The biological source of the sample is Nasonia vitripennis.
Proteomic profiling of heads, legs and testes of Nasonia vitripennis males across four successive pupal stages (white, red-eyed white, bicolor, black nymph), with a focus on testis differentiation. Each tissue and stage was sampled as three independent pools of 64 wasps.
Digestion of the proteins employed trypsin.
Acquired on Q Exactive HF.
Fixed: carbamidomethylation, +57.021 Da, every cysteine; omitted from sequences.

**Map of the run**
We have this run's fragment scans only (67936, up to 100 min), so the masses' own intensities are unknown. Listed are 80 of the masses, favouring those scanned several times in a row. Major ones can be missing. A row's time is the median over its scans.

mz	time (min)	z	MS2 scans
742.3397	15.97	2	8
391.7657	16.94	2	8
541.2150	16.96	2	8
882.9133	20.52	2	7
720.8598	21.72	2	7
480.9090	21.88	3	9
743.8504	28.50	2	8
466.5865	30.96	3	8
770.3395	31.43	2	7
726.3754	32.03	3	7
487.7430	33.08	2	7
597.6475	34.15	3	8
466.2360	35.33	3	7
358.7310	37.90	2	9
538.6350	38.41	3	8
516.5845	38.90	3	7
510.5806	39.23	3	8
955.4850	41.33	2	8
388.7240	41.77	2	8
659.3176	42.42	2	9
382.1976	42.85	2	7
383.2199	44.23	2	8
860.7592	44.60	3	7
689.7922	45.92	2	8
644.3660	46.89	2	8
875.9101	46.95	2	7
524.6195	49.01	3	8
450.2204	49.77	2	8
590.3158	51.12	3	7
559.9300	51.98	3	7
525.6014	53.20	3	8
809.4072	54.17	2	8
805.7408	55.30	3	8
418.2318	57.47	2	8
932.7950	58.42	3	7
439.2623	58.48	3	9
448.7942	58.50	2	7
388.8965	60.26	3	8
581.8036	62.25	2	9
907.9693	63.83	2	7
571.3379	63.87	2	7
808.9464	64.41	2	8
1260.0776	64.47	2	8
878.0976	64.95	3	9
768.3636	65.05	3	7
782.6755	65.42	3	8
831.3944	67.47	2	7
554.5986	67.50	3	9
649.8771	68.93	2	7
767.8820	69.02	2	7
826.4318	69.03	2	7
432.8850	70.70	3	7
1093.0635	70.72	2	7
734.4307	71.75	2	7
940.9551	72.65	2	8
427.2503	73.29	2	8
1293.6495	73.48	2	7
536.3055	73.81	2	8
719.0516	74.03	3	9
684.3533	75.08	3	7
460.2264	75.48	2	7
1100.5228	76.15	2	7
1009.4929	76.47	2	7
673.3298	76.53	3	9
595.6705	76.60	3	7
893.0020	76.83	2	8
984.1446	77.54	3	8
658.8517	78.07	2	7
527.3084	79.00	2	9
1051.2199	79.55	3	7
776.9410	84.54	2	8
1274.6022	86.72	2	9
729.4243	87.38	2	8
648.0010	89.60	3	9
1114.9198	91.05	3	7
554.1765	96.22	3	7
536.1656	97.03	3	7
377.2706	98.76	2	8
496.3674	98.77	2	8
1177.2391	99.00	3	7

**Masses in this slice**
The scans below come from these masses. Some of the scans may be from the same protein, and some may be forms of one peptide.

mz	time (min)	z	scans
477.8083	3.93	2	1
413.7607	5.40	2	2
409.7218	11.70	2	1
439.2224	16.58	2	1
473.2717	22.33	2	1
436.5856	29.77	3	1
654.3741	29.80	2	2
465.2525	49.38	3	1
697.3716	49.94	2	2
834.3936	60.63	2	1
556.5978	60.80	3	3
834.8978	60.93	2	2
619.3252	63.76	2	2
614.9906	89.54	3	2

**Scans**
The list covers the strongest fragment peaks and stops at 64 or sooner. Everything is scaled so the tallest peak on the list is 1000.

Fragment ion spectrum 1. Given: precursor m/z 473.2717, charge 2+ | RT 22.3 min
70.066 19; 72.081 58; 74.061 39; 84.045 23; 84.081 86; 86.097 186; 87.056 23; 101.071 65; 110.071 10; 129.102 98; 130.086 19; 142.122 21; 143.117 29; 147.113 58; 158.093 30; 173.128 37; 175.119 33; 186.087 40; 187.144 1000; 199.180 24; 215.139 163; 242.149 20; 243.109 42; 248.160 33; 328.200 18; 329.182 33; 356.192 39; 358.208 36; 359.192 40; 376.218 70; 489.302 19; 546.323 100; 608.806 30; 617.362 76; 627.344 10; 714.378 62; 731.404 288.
Annotation: 74.061 is a1 | 84.045 is Q-NH3 immonium | 84.081 is K-NH3 immonium | 86.097 is L/I immonium | 87.056 is N immonium | 101.071 is Q immonium | 129.102 is y1-H2O | 130.086 is y1-NH3 | 147.113 is y1 | 158.093 is int. NA-CO | 186.087 is int. NA | 187.144 is a2 | 215.139 is b2 | 242.149 is int. IQ | 243.109 is int. NAG | 248.160 is y2 | 329.182 is b3 | 356.192 is int. INAG | 358.208 is y3-H2O | 359.192 is y3-NH3 | 376.218 is y3 | 489.302 is y4 | 546.323 is y5 | 617.362 is y6 | 714.378 is y7-NH3 | 731.404 is y7
Putative peptide: TINAGIQTK
Match confidence: 0.99

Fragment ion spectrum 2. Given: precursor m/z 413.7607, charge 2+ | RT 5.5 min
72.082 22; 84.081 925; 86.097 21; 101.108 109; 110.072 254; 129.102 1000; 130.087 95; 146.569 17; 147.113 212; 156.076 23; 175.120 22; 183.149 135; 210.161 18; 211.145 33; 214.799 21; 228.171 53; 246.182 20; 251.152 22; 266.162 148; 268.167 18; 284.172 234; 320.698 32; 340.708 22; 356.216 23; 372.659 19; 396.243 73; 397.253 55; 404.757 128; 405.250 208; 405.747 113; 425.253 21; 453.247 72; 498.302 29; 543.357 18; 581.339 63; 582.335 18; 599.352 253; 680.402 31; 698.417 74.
Annotation: 72.082 is V immonium | 84.081 is K-NH3 immonium | 86.097 is L/I immonium | 101.108 is a1 | 110.072 is H immonium | 129.102 is y1-H2O | 130.087 is y1-NH3 | 147.113 is y1 | 210.161 is b2-H2O | 211.145 is b2-NH3 | 228.171 is b2 | 251.152 is int. IH | 266.162 is y2-H2O | 284.172 is y2 | 340.708 is b6^2 | 397.253 is y3 | 404.757 is precursor-H2O^2 | 405.250 is precursor-NH3^2 | 453.247 is int. TTIH | 498.302 is y4 | 543.357 is b5 | 581.339 is y5-H2O | 599.352 is y5 | 680.402 is b6 | 698.417 is y6
Putative peptide: KVTTIHK
Match confidence: 0.99

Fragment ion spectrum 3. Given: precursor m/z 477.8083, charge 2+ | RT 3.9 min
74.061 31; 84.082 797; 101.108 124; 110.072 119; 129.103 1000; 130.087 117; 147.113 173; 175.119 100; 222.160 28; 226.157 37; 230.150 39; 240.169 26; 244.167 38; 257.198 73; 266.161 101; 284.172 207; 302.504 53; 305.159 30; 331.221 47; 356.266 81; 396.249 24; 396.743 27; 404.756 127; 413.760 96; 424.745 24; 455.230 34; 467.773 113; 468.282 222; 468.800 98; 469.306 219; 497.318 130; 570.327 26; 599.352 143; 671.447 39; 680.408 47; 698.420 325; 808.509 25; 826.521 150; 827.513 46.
Compared with scan 2, the neutral mass is about 128.10 Da heavier. Recurring here: scan 2's y1, y2, y5 and y6. Moved by the same mass, divided by the ion's charge: scan 2's b2 to 356.266 (b3 here), b5 to 671.447 (b6 here), b6 to 808.509 (b7 here), b6^2 to 404.756 (b7^2 here).
Annotation: 74.061 is T immonium | 84.082 is K-NH3 immonium | 101.108 is a1 | 110.072 is H immonium | 129.103 is y1-H2O | 130.087 is y1-NH3 | 147.113 is y1 | 240.169 is b2-NH3 | 257.198 is b2 | 266.161 is y2-H2O | 284.172 is y2 | 356.266 is b3 | 404.756 is b7^2 | 413.760 is y7^2 | 468.800 is precursor-H2O^2 | 599.352 is y5 | 671.447 is b6 | 680.408 is y6-H2O | 698.420 is y6 | 808.509 is b7 | 826.521 is y7
Putative peptide: KKVTTIHK
Match confidence: 0.99

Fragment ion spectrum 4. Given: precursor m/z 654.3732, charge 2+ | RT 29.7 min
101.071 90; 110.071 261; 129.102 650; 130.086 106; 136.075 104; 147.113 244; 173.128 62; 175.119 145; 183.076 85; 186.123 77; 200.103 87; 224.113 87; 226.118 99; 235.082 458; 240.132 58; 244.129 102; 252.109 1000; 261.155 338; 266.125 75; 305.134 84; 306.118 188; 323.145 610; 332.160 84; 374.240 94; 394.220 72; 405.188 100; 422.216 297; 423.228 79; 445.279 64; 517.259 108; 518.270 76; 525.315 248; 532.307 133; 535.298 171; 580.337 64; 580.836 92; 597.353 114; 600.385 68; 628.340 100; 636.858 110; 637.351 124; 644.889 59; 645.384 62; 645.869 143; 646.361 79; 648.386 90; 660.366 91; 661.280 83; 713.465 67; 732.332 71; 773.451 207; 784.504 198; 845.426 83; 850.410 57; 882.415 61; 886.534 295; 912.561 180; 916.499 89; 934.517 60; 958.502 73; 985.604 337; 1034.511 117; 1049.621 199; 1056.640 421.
Annotation: 101.071 is Q immonium | 110.071 is H immonium | 129.102 is y1-H2O | 130.086 is y1-NH3 | 147.113 is y1 | 224.113 is a2 | 235.082 is b2-NH3 | 244.129 is y2-NH3 | 252.109 is b2 | 261.155 is y2 | 305.134 is b3-H2O | 306.118 is b3-NH3 | 323.145 is b3 | 374.240 is y3 | 405.188 is b4-NH3 | 422.216 is b4 | 445.279 is y4 | 518.270 is b5-NH3 | 532.307 is y5 | 535.298 is b5 | 597.353 is y11^2 | 648.386 is b6 | 660.366 is y6 | 773.451 is y7 | 886.534 is y8 | 916.499 is b9-H2O | 934.517 is b9 | 985.604 is y9 | 1056.640 is y10
Putative peptide: NHAVIIQSAINK
Match confidence: 0.99
Further peaks fit a co-eluting peptide: KQHQALAQLLR (2+), giving 175.119 is y1 | 394.220 is b3 | 600.385 is y5 | 713.465 is y6 | 784.504 is y7 | 912.561 is y8 | 1049.621 is y9

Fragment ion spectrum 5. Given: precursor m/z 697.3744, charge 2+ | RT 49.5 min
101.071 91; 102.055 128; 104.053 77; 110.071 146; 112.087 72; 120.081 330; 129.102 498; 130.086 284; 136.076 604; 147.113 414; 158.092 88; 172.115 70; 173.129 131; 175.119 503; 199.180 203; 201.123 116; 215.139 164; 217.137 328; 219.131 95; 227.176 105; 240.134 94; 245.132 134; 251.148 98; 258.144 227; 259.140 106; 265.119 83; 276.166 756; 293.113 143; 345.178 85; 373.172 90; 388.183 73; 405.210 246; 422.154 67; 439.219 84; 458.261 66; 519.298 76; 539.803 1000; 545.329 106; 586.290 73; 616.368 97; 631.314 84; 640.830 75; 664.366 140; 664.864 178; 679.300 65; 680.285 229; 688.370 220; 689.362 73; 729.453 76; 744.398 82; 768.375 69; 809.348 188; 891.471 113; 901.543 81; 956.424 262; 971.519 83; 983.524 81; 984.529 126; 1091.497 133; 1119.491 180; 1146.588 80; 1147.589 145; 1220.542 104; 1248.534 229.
Annotation: 102.055 is E immonium | 112.087 is R-NH3 immonium | 120.081 is F immonium | 158.092 is y1-NH3 | 173.129 is a2 | 175.119 is y1 | 201.123 is b2 | 345.178 is a4 | 373.172 is b4 | 519.298 is y4 | 539.803 is y9^2 | 631.314 is y5-NH3 | 640.830 is y11^2 | 688.370 is precursor-H2O^2 | 744.398 is y6-NH3 | 891.471 is y7-NH3
Putative peptide: LSDGLFLETSRR
Match confidence: 0.99

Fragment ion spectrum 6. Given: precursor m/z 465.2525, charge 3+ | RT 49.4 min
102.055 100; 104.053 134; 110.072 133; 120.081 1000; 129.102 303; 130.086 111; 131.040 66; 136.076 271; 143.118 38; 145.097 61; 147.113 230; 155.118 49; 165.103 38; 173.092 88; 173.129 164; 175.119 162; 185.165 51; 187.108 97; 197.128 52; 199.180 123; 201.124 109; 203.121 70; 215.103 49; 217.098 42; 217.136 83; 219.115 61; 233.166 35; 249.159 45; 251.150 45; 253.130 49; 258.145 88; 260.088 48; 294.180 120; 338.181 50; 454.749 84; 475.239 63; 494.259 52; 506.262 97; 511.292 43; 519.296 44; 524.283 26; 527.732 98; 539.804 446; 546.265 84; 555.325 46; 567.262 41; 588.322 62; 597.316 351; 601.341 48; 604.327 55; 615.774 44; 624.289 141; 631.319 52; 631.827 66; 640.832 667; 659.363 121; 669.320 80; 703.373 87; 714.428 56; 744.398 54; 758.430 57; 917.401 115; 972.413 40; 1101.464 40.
Same neutral mass as scan 5, at another charge and at about the same time. Shared peaks include scan 5's b2, y1, y4, y9^2 and y11^2.
Annotation: 102.055 is E immonium | 120.081 is F immonium | 173.129 is a2 | 175.119 is y1 | 201.124 is b2 | 251.150 is y4-H2O^2 | 260.088 is int. SDG | 454.749 is y7^2 | 511.292 is y8^2 | 519.296 is y4 | 539.804 is y9^2 | 597.316 is y10^2 | 631.319 is y5-NH3 | 631.827 is y11-H2O^2 | 640.832 is y11^2 | 744.398 is y6-NH3
Putative peptide: LSDGLFLETSRR
Match confidence: 0.99

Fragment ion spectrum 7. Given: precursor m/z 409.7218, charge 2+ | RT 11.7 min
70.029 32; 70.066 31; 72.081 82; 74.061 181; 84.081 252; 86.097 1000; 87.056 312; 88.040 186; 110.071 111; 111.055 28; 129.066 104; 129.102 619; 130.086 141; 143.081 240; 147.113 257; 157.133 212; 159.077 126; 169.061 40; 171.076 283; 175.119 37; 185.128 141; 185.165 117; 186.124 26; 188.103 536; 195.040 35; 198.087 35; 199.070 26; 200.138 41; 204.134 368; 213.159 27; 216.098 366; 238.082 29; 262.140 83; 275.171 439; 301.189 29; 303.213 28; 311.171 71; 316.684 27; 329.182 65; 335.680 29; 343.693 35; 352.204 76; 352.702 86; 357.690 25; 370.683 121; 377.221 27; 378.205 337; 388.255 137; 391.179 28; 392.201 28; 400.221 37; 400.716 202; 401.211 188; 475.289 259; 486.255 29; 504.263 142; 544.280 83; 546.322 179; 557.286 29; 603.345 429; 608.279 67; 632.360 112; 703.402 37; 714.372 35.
Annotation: 74.061 is T immonium | 84.081 is K-NH3 immonium | 86.097 is L/I immonium | 87.056 is a1 | 129.066 is int. GA | 129.102 is y1-H2O | 130.086 is y1-NH3 | 147.113 is y1 | 159.077 is int. TG | 186.124 is y2-H2O | 188.103 is a2 | 198.087 is b2-H2O | 199.070 is b2-NH3 | 204.134 is y2 | 216.098 is b2 | 275.171 is y3 | 329.182 is int. GASI | 343.693 is y8-H2O^2 | 352.702 is y8^2 | 388.255 is y4 | 400.716 is precursor-H2O^2 | 401.211 is precursor-NH3^2 | 475.289 is y5 | 546.322 is y6 | 603.345 is y7
Putative peptide: NTGASIAGK
Match confidence: 0.99
Further peaks fit a co-eluting peptide: IAKLEDK (2+), giving 185.128 is b2 | 262.140 is y2 | 391.179 is y3 | 504.263 is y4 | 632.360 is y5 | 703.402 is y6

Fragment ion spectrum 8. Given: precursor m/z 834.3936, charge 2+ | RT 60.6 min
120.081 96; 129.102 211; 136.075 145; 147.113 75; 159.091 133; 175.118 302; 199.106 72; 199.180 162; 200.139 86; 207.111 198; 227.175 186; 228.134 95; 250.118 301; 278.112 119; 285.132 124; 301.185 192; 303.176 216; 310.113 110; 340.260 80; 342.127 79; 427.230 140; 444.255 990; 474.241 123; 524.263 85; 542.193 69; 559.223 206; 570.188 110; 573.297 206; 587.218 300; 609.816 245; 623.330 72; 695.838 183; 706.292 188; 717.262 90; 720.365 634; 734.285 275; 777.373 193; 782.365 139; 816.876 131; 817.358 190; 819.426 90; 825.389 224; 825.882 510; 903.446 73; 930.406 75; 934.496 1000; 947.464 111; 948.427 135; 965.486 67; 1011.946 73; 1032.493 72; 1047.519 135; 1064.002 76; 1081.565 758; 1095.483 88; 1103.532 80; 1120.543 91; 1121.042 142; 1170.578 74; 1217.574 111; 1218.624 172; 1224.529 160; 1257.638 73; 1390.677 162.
Annotation: 120.081 is F immonium | 136.075 is Y immonium | 175.118 is y1 | 250.118 is a2 | 278.112 is b2 | 285.132 is int. HF | 310.113 is int. GDH | 427.230 is y4-NH3 | 444.255 is y4 | 559.223 is a5 | 570.188 is b5-NH3 | 573.297 is y5 | 587.218 is b5 | 609.816 is y10^2 | 695.838 is y12^2 | 706.292 is a6 | 717.262 is b6-NH3 | 720.365 is y6 | 734.285 is b6 | 777.373 is y13^2 | 825.389 is precursor-H2O^2 | 825.882 is precursor-NH3^2 | 930.406 is b8-H2O | 934.496 is y8 | 948.427 is b8 | 1081.565 is y9 | 1095.483 is b9 | 1218.624 is y10 | 1224.529 is b10 | 1390.677 is y12
Putative peptide: NYGDHFTIFEPATR
Match confidence: 0.99

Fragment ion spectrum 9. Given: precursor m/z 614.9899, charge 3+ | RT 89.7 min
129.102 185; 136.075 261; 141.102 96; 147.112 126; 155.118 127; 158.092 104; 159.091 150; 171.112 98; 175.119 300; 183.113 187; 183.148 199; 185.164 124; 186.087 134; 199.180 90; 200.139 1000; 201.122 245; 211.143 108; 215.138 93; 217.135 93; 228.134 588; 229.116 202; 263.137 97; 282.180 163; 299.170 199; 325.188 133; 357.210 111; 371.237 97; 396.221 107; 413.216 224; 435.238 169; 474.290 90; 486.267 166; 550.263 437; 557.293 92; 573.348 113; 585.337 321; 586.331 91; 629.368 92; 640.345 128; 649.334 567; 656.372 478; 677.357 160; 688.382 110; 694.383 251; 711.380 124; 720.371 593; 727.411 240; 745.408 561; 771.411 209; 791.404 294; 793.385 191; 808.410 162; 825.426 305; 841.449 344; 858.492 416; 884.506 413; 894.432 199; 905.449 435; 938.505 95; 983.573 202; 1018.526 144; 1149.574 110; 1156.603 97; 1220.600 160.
Annotation: 158.092 is y1-NH3 | 171.112 is int. AV | 175.119 is y1 | 183.148 is int. PI-CO | 186.087 is int. AN | 200.139 is a2 | 211.143 is int. PI | 228.134 is b2 | 282.180 is int. PIA | 299.170 is b3 | 325.188 is int. NPI | 371.237 is y3-CH4SO | 396.221 is int. IANP | 413.216 is b4 | 435.238 is y3 | 486.267 is y4-CH4SO | 550.263 is y4 | 585.337 is y5-CH4SO | 640.345 is int. PIAMLN | 649.334 is y5 | 656.372 is y6-CH4SO | 677.357 is b7-NH3 | 694.383 is b7 | 720.371 is y6 | 727.411 is y7-CH4SO | 791.404 is y7 | 808.410 is y15^2 | 825.426 is b8 | 841.449 is y8-CH4SO | 905.449 is y8 | 938.505 is b9 | 1018.526 is y9 | 1149.574 is y10 | 1156.603 is y11-CH4SO | 1220.600 is y11
Putative peptide: NIANPIAMLNAAVDM(+15.99)LR
Match confidence: 0.99
Further peaks fit a co-eluting peptide: LTLKAEDLVLGDVVEVK (3+), giving 147.112 is y1 | 215.138 is b2 | 474.290 is y4 | 688.382 is y6 | 745.408 is y7 | 858.492 is y8 | 884.506 is b8 | 983.573 is b9

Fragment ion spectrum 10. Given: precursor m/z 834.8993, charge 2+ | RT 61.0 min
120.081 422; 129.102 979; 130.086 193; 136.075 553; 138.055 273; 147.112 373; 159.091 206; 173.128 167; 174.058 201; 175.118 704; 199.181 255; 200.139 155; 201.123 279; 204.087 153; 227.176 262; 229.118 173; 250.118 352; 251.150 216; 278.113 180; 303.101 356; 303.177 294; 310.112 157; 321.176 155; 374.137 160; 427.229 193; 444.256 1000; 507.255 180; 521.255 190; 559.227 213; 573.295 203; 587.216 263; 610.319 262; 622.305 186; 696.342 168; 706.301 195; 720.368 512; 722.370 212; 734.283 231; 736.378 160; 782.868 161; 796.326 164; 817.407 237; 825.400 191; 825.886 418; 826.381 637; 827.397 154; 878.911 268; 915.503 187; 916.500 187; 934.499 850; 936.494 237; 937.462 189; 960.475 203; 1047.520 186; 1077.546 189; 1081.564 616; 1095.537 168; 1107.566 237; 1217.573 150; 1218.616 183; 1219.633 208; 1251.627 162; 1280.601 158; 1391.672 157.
Annotation: 120.081 is F immonium | 136.075 is Y immonium | 175.118 is y1 | 250.118 is a2 | 278.113 is b2 | 310.112 is int. GDH | 427.229 is y4-NH3 | 444.256 is y4 | 559.227 is a5 | 573.295 is y5 | 587.216 is b5 | 720.368 is y6 | 734.283 is b6 | 825.400 is precursor-H2O^2 | 825.886 is precursor-NH3^2 | 826.381 is precursor-NH3^2 isotope | 916.500 is y8-H2O | 934.499 is y8 | 1081.564 is y9 | 1218.616 is y10
Putative peptide: NYGDHFTIFEPATR via the M+1 peak
Match confidence: 0.99

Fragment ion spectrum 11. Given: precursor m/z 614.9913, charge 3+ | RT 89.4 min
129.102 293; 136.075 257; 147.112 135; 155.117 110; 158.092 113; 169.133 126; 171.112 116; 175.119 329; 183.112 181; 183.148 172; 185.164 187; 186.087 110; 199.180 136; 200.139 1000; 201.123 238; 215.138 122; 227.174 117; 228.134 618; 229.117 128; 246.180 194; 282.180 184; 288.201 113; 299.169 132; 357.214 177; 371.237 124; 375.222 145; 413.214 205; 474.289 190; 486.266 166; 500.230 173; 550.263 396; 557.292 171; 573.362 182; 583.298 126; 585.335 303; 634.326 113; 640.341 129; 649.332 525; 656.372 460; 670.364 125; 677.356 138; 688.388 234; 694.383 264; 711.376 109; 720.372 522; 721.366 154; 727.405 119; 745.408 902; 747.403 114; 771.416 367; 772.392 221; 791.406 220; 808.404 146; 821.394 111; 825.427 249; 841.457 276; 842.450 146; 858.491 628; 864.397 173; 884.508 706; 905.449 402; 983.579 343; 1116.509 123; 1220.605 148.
The same precursor as scan 9 and at about the same time. Recurring here: scan 9's b8, y1, y4, y5, y6, y7, y8 and y11.
Annotation: 158.092 is y1-NH3 | 175.119 is y1 | 200.139 is a2 | 228.134 is b2 | 282.180 is int. PIA | 288.201 is y2 | 299.169 is b3 | 371.237 is y3-CH4SO | 413.214 is b4 | 486.266 is y4-CH4SO | 550.263 is y4 | 585.335 is y5-CH4SO | 649.332 is y5 | 656.372 is y6-CH4SO | 677.356 is b7-NH3 | 694.383 is b7 | 720.372 is y6 | 727.405 is y7-CH4SO | 791.406 is y7 | 825.427 is b8 | 905.449 is y8 | 1220.605 is y11
Putative peptide: NIANPIAMLNAAVDM(+15.99)LR
Match confidence: 0.99
Further peaks fit a co-eluting peptide: LTLKAEDLVLGDVVEVK (3+), giving 147.112 is y1 | 215.138 is b2 | 246.180 is y2 | 375.222 is y3 | 474.289 is y4 | 573.362 is y5 | 688.388 is y6 | 745.408 is y7 | 858.491 is y8 | 884.508 is b8 | 983.579 is b9

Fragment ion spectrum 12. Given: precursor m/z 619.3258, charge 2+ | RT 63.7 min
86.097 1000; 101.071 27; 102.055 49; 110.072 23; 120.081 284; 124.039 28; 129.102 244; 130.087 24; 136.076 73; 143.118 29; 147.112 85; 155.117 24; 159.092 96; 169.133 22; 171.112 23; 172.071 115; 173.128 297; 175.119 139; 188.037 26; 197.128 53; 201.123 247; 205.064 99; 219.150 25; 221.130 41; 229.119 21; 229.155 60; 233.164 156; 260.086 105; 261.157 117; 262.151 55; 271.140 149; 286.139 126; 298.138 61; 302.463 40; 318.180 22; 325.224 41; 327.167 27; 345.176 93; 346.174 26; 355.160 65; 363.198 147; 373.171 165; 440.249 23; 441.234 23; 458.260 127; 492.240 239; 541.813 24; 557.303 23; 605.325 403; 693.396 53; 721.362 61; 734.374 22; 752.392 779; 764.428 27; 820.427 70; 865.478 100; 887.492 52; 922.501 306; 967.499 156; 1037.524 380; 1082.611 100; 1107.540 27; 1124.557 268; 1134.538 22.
Relative to scan 5, the neutral mass is about 156.10 Da lighter. The peaks in common include that scan's b2, b4 and y1. Shifted by that mass: that scan's y4 to 363.198 (y3 here).
Annotation: 86.097 is L/I immonium | 102.055 is E immonium | 120.081 is F immonium | 143.118 is int. GL-CO | 171.112 is int. GL | 173.128 is a2 | 175.119 is y1 | 201.123 is b2 | 260.086 is int. SDG | 262.151 is y2 | 286.139 is int. DGL | 298.138 is b3-H2O | 318.180 is int. GLF | 345.176 is a4 | 346.174 is y3-NH3 | 355.160 is b4-H2O | 363.198 is y3 | 373.171 is b4 | 492.240 is y4 | 605.325 is y5 | 752.392 is y6 | 865.478 is y7 | 922.501 is y8 | 1037.524 is y9 | 1107.540 is y10-NH3 | 1124.557 is y10
Putative peptide: LSDGLFLETSR
Match confidence: 0.99

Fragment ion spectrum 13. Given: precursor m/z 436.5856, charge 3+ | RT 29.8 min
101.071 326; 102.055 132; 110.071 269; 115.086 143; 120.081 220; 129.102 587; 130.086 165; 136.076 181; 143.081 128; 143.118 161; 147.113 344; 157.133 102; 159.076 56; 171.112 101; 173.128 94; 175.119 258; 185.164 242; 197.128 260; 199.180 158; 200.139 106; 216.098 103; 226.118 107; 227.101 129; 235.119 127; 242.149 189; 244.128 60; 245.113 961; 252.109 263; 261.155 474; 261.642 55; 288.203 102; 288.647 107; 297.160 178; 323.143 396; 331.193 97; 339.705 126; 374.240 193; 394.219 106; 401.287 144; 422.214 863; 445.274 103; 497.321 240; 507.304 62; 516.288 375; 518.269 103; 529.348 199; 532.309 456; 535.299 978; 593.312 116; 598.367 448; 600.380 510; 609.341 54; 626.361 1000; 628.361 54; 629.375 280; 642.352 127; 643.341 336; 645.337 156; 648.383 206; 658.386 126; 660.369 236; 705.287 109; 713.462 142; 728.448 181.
Same neutral mass as scan 4, at another charge and at about the same time. Recurring here: scan 4's b5, b6, y1, y2, y3, y4, y5 and y6.
Annotation: 101.071 is Q immonium | 110.071 is H immonium | 129.102 is y1-H2O | 130.086 is y1-NH3 | 147.113 is y1 | 244.128 is y2-NH3 | 252.109 is b2 | 261.155 is y2 | 323.143 is b3 | 374.240 is y3 | 394.219 is a4 | 422.214 is b4 | 445.274 is y4 | 507.304 is a5 | 518.269 is b5-NH3 | 532.309 is y5 | 535.299 is b5 | 642.352 is y6-H2O | 643.341 is y6-NH3 | 648.383 is b6 | 660.369 is y6
Putative peptide: NHAVIIQSAINK
Match confidence: 0.99

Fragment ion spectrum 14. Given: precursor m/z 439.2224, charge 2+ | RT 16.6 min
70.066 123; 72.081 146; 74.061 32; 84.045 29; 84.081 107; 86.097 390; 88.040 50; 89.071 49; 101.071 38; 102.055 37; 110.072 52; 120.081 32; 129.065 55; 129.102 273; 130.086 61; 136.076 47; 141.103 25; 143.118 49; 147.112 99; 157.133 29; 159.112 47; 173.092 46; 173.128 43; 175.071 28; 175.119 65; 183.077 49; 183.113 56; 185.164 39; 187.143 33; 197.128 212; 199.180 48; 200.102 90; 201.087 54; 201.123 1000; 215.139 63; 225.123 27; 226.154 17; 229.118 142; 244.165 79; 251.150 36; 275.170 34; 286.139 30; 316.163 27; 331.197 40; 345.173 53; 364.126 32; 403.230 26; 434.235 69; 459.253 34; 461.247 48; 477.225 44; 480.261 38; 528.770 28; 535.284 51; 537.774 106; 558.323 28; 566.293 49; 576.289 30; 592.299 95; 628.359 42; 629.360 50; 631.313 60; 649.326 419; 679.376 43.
Annotation: 74.061 is T immonium | 86.097 is L/I immonium | 88.040 is a1 | 173.092 is int. TA | 175.119 is y1 | 201.123 is a2 | 229.118 is b2 | 286.139 is b3 | 316.163 is y7-H2O^2 | 434.235 is y4 | 535.284 is y5 | 592.299 is y6 | 631.313 is y7-H2O | 649.326 is y7
Putative peptide: DLGGTATSR
Match confidence: 0.99

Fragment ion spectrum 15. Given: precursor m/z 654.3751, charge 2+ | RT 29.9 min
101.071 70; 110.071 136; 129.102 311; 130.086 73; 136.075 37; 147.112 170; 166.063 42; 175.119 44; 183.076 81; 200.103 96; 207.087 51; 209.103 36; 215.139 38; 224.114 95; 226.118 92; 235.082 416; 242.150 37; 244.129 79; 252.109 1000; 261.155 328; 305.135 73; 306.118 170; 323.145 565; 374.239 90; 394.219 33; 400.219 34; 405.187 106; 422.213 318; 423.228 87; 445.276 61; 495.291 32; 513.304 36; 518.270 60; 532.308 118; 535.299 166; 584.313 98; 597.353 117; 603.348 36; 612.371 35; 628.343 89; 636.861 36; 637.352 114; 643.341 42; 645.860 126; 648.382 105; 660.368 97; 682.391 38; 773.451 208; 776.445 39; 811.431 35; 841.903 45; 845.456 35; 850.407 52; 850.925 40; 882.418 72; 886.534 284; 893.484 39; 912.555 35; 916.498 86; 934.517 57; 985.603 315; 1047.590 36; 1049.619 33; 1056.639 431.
The same neutral mass as scan 13, at another charge and at about the same time. Recurring here: that scan's b5, b6, y1, y2, y3, y4, y5 and y6.
Annotation: 101.071 is Q immonium | 110.071 is H immonium | 129.102 is y1-H2O | 130.086 is y1-NH3 | 147.112 is y1 | 209.103 is int. HA | 224.114 is a2 | 235.082 is b2-NH3 | 242.150 is int. IQ | 244.129 is y2-NH3 | 252.109 is b2 | 261.155 is y2 | 305.135 is b3-H2O | 306.118 is b3-NH3 | 323.145 is b3 | 374.239 is y3 | 394.219 is a4 | 400.219 is int. IQSA | 405.187 is b4-NH3 | 422.213 is b4 | 445.276 is y4 | 518.270 is b5-NH3 | 532.308 is y5 | 535.299 is b5 | 597.353 is y11^2 | 643.341 is y6-NH3 | 645.860 is precursor-NH3^2 | 648.382 is b6 | 660.368 is y6 | 773.451 is y7 | 776.445 is b7 | 845.456 is b8-H2O | 886.534 is y8 | 916.498 is b9-H2O | 934.517 is b9 | 985.603 is y9 | 1047.590 is b10 | 1056.639 is y10
Putative peptide: NHAVIIQSAINK
Match confidence: 0.99

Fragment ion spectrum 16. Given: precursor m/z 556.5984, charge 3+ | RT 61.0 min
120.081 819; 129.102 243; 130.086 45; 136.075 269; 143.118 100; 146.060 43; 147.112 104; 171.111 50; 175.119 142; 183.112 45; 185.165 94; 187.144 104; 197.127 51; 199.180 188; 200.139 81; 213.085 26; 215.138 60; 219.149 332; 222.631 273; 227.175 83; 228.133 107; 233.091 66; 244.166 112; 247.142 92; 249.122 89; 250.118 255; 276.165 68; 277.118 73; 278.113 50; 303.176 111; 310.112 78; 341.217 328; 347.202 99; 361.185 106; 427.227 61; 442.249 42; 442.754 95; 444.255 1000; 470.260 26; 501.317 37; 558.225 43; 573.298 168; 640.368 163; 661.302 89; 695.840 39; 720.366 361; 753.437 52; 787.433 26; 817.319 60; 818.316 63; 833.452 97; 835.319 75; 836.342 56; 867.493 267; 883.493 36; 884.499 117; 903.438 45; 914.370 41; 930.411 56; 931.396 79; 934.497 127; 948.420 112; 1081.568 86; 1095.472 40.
The same neutral mass as scan 8, in a different charge state and at about the same time. The peaks in common include that scan's b8, y1, y4, y5, y6, y8, y9 and y12^2.
Annotation: 120.081 is F immonium | 136.075 is Y immonium | 175.119 is y1 | 187.144 is int. TI-CO | 197.127 is int. TI-H2O | 215.138 is int. TI | 222.631 is y4^2 | 249.122 is int. FT | 250.118 is a2 | 276.165 is y2 | 277.118 is int. FE | 278.113 is b2 | 310.112 is int. GDH | 347.202 is y3 | 427.227 is y4-NH3 | 444.255 is y4 | 573.298 is y5 | 695.840 is y12^2 | 720.366 is y6 | 817.319 is b7-H2O | 818.316 is b7-NH3 | 833.452 is y7 | 930.411 is b8-H2O | 931.396 is b8-NH3 | 934.497 is y8 | 948.420 is b8 | 1081.568 is y9
Putative peptide: NYGDHFTIFEPATR
Match confidence: 0.99

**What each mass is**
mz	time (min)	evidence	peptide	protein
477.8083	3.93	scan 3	KKVTTIHK	Isopropylmalate dehydrogenase-like domain-containing protein (A0A7M7G1W7)
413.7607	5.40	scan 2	KVTTIHK	Isopropylmalate dehydrogenase-like domain-containing protein (A0A7M7G1W7)
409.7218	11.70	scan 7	NTGASIAGK	Isopropylmalate dehydrogenase-like domain-containing protein (A0A7M7G1W7)
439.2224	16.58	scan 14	DLGGTATSR	Isopropylmalate dehydrogenase-like domain-containing protein (A0A7M7G1W7)
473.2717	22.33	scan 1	TINAGIQTK	Isopropylmalate dehydrogenase-like domain-containing protein (A0A7M7G1W7)
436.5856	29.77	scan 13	NHAVIIQSAINK	Isopropylmalate dehydrogenase-like domain-containing protein (A0A7M7G1W7)
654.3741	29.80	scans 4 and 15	NHAVIIQSAINK	Isopropylmalate dehydrogenase-like domain-containing protein (A0A7M7G1W7)
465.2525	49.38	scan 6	LSDGLFLETSRR	Isopropylmalate dehydrogenase-like domain-containing protein (A0A7M7G1W7)
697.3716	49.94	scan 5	LSDGLFLETSRR	Isopropylmalate dehydrogenase-like domain-containing protein (A0A7M7G1W7)
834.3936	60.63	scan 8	NYGDHFTIFEPATR	Isopropylmalate dehydrogenase-like domain-containing protein (A0A7M7G1W7)
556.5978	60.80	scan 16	NYGDHFTIFEPATR	Isopropylmalate dehydrogenase-like domain-containing protein (A0A7M7G1W7)
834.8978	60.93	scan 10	NYGDHFTIFEPATR via the M+1 peak	Isopropylmalate dehydrogenase-like domain-containing protein (A0A7M7G1W7)
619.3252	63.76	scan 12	LSDGLFLETSR	Isopropylmalate dehydrogenase-like domain-containing protein (A0A7M7G1W7)
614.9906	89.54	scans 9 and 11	NIANPIAMLNAAVDM(+15.99)LR	Isopropylmalate dehydrogenase-like domain-containing protein (A0A7M7G1W7)

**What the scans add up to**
- Scans 1, 2, 3, 4, 5, 6, 7, 8, 9, 10, 11, 12, 13, 14, 15 and 16: 10 peptides of Isopropylmalate dehydrogenase-like domain-containing protein (100115918, A0A7M7G1W7). These scans cover residues 213-220, 226-237, 297-336 and 342-371 of its 386 residues.